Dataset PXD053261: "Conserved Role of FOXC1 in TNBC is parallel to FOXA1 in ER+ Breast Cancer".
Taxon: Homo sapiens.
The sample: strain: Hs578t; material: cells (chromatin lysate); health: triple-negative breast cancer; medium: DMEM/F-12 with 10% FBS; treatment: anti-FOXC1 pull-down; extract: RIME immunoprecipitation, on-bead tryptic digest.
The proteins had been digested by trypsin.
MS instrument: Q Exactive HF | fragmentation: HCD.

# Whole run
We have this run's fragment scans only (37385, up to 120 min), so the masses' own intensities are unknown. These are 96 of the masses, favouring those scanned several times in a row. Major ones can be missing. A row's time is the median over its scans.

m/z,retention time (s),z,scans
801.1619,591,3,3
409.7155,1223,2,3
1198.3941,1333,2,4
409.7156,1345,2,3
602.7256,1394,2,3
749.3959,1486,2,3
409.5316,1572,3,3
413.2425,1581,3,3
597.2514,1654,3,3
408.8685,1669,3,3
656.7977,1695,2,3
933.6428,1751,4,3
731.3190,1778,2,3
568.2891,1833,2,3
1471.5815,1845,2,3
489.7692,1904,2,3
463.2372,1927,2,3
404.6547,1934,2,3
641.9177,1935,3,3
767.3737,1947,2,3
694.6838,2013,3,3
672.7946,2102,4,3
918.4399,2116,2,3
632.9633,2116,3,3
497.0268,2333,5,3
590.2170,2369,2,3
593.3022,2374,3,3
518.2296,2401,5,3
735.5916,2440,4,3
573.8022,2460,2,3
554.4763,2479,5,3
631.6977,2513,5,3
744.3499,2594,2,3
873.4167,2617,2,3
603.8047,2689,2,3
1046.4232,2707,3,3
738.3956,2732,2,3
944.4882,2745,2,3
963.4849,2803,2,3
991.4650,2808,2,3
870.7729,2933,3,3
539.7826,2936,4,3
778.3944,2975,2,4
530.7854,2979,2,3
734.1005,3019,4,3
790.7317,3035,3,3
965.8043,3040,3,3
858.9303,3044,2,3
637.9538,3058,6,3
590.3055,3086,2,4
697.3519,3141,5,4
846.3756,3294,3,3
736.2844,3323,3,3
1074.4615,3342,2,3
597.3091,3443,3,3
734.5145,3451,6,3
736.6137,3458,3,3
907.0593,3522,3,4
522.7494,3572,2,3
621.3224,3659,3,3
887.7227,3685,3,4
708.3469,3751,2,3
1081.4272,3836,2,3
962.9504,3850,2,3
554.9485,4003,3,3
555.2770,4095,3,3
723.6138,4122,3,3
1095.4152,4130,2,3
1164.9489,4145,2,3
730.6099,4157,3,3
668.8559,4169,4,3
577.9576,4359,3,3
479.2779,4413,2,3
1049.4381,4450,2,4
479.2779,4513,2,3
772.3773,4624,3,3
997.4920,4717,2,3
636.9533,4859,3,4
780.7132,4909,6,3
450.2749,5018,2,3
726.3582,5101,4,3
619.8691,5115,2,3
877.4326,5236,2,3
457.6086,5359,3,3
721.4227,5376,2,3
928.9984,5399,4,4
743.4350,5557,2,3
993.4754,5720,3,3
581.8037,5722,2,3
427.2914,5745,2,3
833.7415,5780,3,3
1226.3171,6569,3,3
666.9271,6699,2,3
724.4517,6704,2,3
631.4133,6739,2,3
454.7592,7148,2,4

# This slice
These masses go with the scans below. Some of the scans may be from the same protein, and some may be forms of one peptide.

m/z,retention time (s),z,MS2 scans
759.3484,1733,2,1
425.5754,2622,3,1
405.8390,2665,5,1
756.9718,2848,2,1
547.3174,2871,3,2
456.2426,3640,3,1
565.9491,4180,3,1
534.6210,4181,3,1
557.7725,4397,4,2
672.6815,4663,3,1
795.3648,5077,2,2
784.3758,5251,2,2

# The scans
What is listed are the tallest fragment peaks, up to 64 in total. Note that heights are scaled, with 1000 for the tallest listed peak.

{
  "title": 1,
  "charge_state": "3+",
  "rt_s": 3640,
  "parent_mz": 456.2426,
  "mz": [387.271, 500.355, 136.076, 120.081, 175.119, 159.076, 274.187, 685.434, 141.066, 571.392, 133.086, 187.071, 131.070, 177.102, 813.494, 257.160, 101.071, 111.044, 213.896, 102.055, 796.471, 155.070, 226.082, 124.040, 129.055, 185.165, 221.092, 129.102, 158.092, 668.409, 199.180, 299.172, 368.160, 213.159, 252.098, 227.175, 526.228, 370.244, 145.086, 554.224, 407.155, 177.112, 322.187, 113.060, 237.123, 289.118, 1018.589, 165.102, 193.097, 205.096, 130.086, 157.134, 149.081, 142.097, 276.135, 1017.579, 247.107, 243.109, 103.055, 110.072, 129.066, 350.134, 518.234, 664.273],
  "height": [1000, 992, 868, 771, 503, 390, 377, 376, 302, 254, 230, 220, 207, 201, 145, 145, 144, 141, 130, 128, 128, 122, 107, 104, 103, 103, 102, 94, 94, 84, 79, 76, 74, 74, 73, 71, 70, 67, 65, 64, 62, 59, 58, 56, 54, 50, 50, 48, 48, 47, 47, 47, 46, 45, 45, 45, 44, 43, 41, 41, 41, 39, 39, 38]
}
Likeliest peptide: GEYGFQNALIVR, 99%
Protein: Albumin (ALB, P02769, Bos taurus), a common contaminant
What each peak is: 101.071 Imm-Q, 102.055 Imm-E, 120.081 Imm-F, 136.076 Imm-Y, 158.092 y1-NH3, 159.076 a2, 175.119 y1, 177.102 internal-GF-CO, 185.165 internal-IV-CO, 187.071 b2, 193.097 internal-YG-CO, 199.180 internal-LI-CO, 205.096 internal-GF, 213.159 internal-IV, 221.092 internal-YG, 227.175 internal-LI, 243.109 internal-QN, 257.160 y2-NH3, 274.187 y2, 276.135 internal-FQ, 299.172 internal-NAL, 350.134 b3, 368.160 internal-YGF, 370.244 y3-NH3, 387.271 y3, 407.155 b4, 500.355 y4, 526.228 a5, 554.224 b5, 571.392 y5, 664.273 b6-H2O, 668.409 y6-NH3, 685.434 y6, 796.471 y7-NH3, 813.494 y7, 1017.579 y9, 1018.589 y9 13C

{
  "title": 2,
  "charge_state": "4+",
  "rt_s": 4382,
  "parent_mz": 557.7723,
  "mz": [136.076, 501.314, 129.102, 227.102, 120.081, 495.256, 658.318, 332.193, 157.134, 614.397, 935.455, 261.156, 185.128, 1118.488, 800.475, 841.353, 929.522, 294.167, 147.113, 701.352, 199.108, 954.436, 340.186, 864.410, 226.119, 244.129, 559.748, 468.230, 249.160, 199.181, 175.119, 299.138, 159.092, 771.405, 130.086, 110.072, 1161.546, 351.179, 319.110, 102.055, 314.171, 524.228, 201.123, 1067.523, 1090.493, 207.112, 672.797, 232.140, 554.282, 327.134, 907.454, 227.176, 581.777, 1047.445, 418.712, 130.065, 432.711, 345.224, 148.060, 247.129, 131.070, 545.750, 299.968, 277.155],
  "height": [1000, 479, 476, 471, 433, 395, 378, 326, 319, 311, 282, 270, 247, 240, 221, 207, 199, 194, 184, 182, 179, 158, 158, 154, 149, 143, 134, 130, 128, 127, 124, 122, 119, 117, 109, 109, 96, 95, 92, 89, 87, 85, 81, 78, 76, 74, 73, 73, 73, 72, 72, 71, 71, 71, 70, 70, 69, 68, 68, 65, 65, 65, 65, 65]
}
Likeliest peptide: no peptide assigned

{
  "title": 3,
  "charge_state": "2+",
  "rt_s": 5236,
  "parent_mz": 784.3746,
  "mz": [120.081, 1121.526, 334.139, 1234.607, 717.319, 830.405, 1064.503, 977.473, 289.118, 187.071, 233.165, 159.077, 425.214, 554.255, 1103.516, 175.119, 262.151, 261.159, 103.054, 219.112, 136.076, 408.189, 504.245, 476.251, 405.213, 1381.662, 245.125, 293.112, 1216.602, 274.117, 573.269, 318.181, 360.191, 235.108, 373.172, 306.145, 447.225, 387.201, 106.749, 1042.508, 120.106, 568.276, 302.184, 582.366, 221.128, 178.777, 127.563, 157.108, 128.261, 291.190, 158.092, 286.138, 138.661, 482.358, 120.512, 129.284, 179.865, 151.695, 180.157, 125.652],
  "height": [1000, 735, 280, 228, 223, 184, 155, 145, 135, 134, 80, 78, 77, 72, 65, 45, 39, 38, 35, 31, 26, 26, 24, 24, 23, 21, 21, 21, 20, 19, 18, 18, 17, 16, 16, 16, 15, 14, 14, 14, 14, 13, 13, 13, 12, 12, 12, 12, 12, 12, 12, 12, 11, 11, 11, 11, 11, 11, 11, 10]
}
Likeliest peptide: DAFLGSFLYEYSR, 99%
Protein: Albumin (ALB, P02769, Bos taurus), a common contaminant
What each peak is: 120.081 Imm-F, 136.076 Imm-Y, 157.108 y1-H2O, 158.092 y1-NH3, 159.077 a2, 175.119 y1, 187.071 b2, 219.112 internal-AF, 233.165 internal-FL-CO, 235.108 internal-SF, 245.125 y2-NH3, 261.159 internal-FL, 262.151 y2, 293.112 internal-YE, 306.145 a3, 318.181 internal-FLG, 334.139 b3, 405.213 internal-FLGS, 408.189 y3-NH3, 425.214 y3, 447.225 b4, 476.251 a5, 504.245 b5, 554.255 y4, 573.269 b6-H2O, 717.319 y5, 830.405 y6, 977.473 y7, 1064.503 y8, 1103.516 y9-H2O, 1121.526 y9, 1216.602 y10-H2O, 1234.607 y10

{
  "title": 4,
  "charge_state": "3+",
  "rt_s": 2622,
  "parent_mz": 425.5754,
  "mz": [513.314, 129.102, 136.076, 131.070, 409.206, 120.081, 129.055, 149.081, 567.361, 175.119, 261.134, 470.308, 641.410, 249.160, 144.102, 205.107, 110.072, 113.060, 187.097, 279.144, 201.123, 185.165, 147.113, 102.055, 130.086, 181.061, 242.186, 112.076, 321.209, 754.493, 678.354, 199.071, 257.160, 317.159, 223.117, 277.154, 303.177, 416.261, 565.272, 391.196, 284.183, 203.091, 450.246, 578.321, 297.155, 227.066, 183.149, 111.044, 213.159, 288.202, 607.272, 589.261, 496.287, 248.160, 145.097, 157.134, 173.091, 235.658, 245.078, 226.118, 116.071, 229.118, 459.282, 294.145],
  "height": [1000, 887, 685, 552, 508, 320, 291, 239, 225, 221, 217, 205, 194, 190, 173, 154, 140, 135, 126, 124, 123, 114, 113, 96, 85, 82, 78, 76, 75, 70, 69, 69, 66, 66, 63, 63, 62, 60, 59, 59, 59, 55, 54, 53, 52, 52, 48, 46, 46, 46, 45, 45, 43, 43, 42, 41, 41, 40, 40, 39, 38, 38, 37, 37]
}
Likeliest peptide: EDLYLKPIQR, 99%
Protein: Elongation factor 2 (EEF2, P13639)
What each peak is: 102.055 a1, 136.076 Imm-Y, 175.119 y1, 227.066 b2-H2O, 245.078 b2, 257.160 y4++, 303.177 y2, 321.209 y5++, 416.261 y3, 459.282 y7++, 496.287 y4-NH3, 513.314 y4, 641.410 y5, 754.493 y6

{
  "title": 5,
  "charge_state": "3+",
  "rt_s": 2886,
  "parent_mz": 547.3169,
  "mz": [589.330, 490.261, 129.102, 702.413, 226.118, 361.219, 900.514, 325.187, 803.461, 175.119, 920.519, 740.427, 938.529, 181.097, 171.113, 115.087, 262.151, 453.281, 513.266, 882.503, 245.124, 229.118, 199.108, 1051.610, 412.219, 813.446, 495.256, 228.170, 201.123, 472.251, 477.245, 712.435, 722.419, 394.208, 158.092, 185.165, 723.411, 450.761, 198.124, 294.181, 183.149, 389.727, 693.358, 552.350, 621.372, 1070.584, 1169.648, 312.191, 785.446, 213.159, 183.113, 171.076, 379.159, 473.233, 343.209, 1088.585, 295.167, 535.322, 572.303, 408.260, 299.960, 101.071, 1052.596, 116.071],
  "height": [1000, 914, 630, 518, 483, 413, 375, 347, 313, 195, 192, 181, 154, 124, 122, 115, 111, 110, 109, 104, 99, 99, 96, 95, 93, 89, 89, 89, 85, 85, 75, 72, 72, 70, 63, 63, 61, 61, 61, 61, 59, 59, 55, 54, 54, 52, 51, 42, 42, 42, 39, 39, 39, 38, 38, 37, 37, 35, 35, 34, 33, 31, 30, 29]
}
Likeliest peptide: KVPQVSTPTLVEVSR, 99%
Protein: Albumin (ALB, P02769, Bos taurus), a common contaminant
What each peak is: 101.071 Imm-Q, 158.092 y1-NH3, 171.113 internal-TP-CO, 175.119 y1, 181.097 internal-TP-H2O, 185.165 internal-LV-CO, 198.124 internal-PQ-CO, 199.108 internal-TP, 201.123 internal-VE-CO, 213.159 internal-LV, 226.118 internal-PQ, 228.170 b2, 229.118 internal-VE, 245.124 y2-NH3, 262.151 y2, 294.181 internal-PTL-H2O, 295.167 y5++, 312.191 internal-PTL, 325.187 internal-VPQ, 343.209 y3-H2O, 361.219 y3, 412.219 internal-PQVS, 450.761 y8++, 453.281 b4, 472.251 y4-H2O, 473.233 y4-NH3, 490.261 y4, 513.266 internal-PQVST, 535.322 b5-NH3, 552.350 b5, 572.303 y5-NH3, 589.330 y5, 621.372 b6-H2O, 702.413 y6, 712.435 a7, 722.419 b7-H2O, 740.427 b7, 785.446 y7-H2O, 803.461 y7, 882.503 y8-H2O, 900.514 y8, 920.519 b9-H2O, 938.529 b9, 1051.610 b10, 1070.584 y10-H2O, 1088.585 y10, 1169.648 y11-H2O

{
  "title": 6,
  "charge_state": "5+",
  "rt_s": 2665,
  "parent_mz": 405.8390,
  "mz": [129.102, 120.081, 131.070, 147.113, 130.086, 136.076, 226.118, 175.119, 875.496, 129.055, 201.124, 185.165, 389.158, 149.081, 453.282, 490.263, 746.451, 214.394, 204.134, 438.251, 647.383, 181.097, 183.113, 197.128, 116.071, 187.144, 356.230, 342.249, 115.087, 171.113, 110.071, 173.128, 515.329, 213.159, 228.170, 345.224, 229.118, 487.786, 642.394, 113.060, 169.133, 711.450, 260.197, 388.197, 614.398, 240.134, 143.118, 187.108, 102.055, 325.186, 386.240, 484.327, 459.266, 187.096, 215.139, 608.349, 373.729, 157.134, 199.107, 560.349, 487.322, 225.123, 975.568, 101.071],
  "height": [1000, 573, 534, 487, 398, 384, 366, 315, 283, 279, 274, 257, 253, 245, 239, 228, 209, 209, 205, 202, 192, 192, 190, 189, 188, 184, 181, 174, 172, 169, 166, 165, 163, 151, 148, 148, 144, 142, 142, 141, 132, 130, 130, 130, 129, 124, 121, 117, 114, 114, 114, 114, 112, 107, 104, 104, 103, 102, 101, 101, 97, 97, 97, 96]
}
Against scan 5, the neutral mass is about 385.23 Da heavier. Recurring here: that scan's b2 and b4. Shifted by that mass, divided by the ion's charge: scan 5's y1 to 560.349 (y5 here), y2 to 647.383 (y6 here), y3 to 746.451 (y7 here), y4 to 875.496 (y8 here), y5++ to 487.786 (y9++ here).
Likeliest peptide: KVPQVSTPTLVEVSRSLGK, 99%
Protein: Albumin (ALB, P02769, Bos taurus), a common contaminant
What each peak is: 101.071 Imm-Q, 102.055 Imm-E, 129.102 y1-H2O, 130.086 y1-NH3, 147.113 y1, 187.108 y2-NH3, 204.134 y2, 228.170 b2, 325.186 internal-VPQ, 373.729 y7++, 386.240 y4-H2O, 438.251 y8++, 453.282 b4, 487.786 y9++, 560.349 y5, 647.383 y6, 746.451 y7, 875.496 y8

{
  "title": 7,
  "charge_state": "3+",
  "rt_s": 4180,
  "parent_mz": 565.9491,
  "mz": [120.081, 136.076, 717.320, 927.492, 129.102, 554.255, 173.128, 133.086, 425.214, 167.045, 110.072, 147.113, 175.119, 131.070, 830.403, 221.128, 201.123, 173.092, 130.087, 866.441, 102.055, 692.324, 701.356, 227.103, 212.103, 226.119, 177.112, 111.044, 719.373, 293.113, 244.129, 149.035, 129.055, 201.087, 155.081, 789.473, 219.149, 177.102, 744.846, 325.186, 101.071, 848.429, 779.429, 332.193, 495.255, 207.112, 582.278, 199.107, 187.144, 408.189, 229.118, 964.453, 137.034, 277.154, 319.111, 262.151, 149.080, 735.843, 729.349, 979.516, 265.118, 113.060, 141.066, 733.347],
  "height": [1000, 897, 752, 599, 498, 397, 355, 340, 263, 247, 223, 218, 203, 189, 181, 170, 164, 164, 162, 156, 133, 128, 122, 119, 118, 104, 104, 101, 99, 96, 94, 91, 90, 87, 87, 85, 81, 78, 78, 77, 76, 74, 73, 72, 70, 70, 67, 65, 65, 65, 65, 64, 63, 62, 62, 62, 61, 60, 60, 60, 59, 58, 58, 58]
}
Relative to scan 3, this peptide measures about 128.09 Da heavier. The peaks in common include scan 3's y1, y2, y3, y4, y5 and y6.
Likeliest peptide: KDAFLGSFLYEYSR, 99%
Protein: Albumin (ALB, P02769, Bos taurus), a common contaminant
What each peak is: 102.055 Imm-E, 120.081 Imm-F, 136.076 Imm-Y, 149.080 b3-H2O++, 175.119 y1, 226.119 b2-H2O, 227.103 b2-NH3, 244.129 b2, 262.151 y2, 265.118 internal-YE-CO, 277.154 internal-LY, 293.113 internal-YE, 408.189 y3-NH3, 425.214 y3, 554.255 y4, 701.356 b7-H2O, 717.320 y5, 719.373 b7, 830.403 y6, 848.429 b8-H2O, 866.441 b8, 979.516 b9

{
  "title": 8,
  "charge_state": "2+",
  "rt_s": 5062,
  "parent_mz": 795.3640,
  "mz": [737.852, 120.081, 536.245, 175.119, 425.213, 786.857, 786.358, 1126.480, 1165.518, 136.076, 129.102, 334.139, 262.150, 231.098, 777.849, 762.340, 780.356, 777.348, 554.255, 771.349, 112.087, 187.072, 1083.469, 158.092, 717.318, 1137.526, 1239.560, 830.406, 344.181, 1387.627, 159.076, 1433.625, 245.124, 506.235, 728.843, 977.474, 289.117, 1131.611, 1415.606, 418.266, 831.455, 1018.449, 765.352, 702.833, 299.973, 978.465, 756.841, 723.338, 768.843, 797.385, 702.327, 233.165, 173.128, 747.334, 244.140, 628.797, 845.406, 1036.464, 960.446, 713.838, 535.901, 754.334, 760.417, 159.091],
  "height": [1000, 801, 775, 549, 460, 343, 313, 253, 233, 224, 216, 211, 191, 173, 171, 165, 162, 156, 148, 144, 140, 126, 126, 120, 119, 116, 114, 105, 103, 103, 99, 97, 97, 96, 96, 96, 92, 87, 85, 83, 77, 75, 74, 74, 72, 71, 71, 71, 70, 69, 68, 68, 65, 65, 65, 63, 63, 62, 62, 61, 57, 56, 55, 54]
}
Likeliest peptide: no confident match

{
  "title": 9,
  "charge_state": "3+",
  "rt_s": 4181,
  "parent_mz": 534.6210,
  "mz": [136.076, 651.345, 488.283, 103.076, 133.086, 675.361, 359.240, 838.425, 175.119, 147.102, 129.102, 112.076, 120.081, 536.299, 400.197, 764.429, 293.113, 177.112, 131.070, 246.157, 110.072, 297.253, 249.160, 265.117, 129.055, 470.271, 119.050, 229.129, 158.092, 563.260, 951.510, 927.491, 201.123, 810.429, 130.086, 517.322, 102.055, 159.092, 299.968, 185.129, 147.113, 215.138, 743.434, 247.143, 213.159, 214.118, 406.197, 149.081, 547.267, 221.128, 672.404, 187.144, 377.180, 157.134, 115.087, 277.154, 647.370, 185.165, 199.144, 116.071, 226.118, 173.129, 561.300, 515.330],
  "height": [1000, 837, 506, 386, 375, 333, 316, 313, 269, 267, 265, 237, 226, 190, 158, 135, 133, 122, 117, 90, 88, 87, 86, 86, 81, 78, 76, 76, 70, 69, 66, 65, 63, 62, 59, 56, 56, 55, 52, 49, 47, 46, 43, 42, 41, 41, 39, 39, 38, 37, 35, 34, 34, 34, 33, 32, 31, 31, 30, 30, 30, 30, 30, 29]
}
Likeliest peptide: KFWGK[Formyl]YLYEIAR, 80%; alternatively K[Formyl]FWGKYLYEIAR, 10%
Protein: Albumin (ALB, P02769, Bos taurus), a common contaminant
What each peak is (first sequence): 102.055 Imm-E, 120.081 Imm-F, 136.076 Imm-Y, 157.134 internal-IA-CO, 158.092 y1-NH3, 159.092 Imm-W, 175.119 y1, 185.129 internal-IA, 214.118 internal-GK[Formyl], 229.129 y2-NH3, 246.157 y2, 249.160 internal-YL-CO, 265.117 internal-YE-CO, 277.154 internal-YL, 293.113 internal-YE, 359.240 y3, 377.180 internal-GK[Formyl]Y, 400.197 internal-WGK[Formyl], 406.197 internal-LYE, 470.271 y4-H2O, 488.283 y4, 547.267 internal-FWGK[Formyl], 563.260 internal-WGK[Formyl]Y, 647.370 a5, 651.345 y5, 675.361 b5, 764.429 y6, 810.429 a6, 838.425 b6, 927.491 y7, 951.510 b7

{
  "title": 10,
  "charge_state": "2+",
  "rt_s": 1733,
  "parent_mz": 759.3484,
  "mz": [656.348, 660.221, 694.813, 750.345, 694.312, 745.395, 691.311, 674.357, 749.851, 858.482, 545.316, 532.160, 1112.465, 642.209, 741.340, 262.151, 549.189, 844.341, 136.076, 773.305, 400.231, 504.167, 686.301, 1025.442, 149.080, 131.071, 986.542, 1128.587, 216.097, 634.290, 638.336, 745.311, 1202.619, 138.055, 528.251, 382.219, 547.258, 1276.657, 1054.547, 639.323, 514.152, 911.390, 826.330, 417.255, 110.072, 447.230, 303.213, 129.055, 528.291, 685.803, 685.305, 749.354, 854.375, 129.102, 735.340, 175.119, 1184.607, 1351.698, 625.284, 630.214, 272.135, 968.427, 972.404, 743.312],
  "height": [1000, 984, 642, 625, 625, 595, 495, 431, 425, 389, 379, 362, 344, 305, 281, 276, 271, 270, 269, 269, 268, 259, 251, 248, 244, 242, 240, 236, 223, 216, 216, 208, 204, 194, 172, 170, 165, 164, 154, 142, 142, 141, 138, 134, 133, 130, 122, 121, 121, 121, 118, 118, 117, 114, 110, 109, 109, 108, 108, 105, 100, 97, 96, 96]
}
Likeliest peptide: SQYEQLAEQNRK and an aluminium ion in place of three protons (+23.958 Da), position not fixed by the fragments, 90%
Protein: Keratin, type I cytoskeletal 10 (KRT10, P13645) (or a close relative), a common contaminant
What each peak is: 129.102 y1-H2O, 136.076 Imm-Y, 216.097 b2, 303.213 y2, 400.231 y3-NH3, 417.255 y3, 504.167 a4, 514.152 b4-H2O, 528.251 internal-EQNR, 528.291 y4-NH3, 532.160 b4, 545.316 y4, 642.209 b5-H2O, 656.348 y5-H2O, 660.221 b5, 674.357 y5, 686.301 b11++, 745.311 a6, 745.395 y6, 750.345 precursor-H2O++, 773.305 b6, 826.330 b7-H2O, 844.341 b7, 858.482 y7, 986.542 y8

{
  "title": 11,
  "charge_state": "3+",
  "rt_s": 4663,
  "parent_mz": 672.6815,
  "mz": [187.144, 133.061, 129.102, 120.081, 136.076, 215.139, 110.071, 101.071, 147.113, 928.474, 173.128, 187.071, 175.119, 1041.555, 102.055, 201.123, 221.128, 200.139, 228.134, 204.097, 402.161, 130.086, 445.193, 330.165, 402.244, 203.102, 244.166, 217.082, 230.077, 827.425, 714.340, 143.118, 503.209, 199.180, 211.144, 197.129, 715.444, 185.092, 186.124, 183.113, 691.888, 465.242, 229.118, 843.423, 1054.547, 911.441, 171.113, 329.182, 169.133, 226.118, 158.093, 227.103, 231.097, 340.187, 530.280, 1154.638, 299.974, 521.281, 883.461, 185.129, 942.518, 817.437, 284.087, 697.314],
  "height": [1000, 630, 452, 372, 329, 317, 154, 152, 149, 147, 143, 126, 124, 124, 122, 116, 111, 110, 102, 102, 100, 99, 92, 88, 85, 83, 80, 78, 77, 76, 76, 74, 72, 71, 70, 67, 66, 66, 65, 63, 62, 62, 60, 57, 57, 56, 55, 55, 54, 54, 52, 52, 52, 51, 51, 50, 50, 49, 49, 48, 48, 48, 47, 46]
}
Likeliest peptide: TIDDLKNQILNLTTDNAN, 90%
Protein: Keratin, type I cytoskeletal 10 (KRT10, P13645) (or a close relative), a common contaminant
What each peak is: 101.071 Imm-Q, 133.061 y1, 187.071 y2-NH3, 187.144 a2, 197.129 b2-H2O, 204.097 y2, 215.139 b2, 329.182 internal-NLT, 330.165 b3, 402.161 internal-TDNA, 445.193 b4, 521.281 b9++, 911.441 b8-NH3, 928.474 b8, 1041.555 b9, 1154.638 b10

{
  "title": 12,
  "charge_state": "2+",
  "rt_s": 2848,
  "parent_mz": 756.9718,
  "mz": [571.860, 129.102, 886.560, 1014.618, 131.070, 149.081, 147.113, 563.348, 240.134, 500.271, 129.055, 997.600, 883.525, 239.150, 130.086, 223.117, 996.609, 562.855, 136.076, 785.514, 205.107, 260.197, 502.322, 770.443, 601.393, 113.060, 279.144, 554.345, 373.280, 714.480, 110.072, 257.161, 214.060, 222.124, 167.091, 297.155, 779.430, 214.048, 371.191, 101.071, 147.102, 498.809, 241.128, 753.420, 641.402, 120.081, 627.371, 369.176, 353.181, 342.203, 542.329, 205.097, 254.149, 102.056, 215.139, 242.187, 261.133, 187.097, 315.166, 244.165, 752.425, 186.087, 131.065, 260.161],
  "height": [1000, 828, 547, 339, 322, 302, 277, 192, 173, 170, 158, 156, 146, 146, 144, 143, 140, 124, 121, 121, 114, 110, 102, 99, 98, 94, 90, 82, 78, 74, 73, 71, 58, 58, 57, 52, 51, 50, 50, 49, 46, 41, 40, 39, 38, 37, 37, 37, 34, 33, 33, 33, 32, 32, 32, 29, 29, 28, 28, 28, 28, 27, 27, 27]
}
Likeliest peptide: Q[Deamidated]IKKQTALVELLK, 98%
Protein: Albumin (ALB, P02769, Bos taurus), a common contaminant
What each peak is: 101.071 Imm-Q, 102.056 a1, 129.102 y1-H2O, 130.086 y1-NH3, 147.113 y1, 215.139 a2, 242.187 y2-H2O, 257.161 internal-KQ, 260.197 y2, 342.203 internal-LVE, 373.280 y3, 498.809 y9-H2O++, 502.322 y4, 562.855 y10-H2O++, 563.348 y10-NH3++, 571.860 y10++, 601.393 y5, 714.480 y6, 785.514 y7, 886.560 y8, 996.609 y9-H2O, 997.600 y9-NH3, 1014.618 y9

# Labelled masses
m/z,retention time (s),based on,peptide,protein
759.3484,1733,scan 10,SQYEQLAEQNRK + an aluminium ion in place of three protons (+23.958 Da) (site open),"KRT10 (or a close relative), a contaminant"
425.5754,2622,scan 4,EDLYLKPIQR,EEF2
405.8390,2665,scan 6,KVPQVSTPTLVEVSRSLGK,"ALB of Bos taurus, a contaminant"
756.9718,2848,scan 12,Q[Deamidated]IKKQTALVELLK,"ALB of Bos taurus, a contaminant"
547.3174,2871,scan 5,KVPQVSTPTLVEVSR,"ALB of Bos taurus, a contaminant"
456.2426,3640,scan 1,GEYGFQNALIVR,"ALB of Bos taurus, a contaminant"
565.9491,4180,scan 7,KDAFLGSFLYEYSR,"ALB of Bos taurus, a contaminant"
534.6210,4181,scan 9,KFWGK[Formyl]YLYEIAR (site uncertain),"ALB of Bos taurus, a contaminant"
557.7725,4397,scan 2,no label,-
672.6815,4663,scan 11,TIDDLKNQILNLTTDNAN,"KRT10 (or a close relative), a contaminant"
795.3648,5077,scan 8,no label,-
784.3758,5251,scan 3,DAFLGSFLYEYSR,"ALB of Bos taurus, a contaminant"

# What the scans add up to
- Scans 1, 3, 5, 6, 7, 9 and 12: 7 peptides of Albumin (ALB, P02769, Bos taurus), a common contaminant. These scans cover residues 156-167, 346-359, 422-433, 437-455 and 545-557 of its 607 residues.
- Scans 10 and 11: 2 peptides of Keratin, type I cytoskeletal 10 (KRT10, P13645), a common contaminant. These scans cover residues 202-219 and 323-334 of its 584 residues.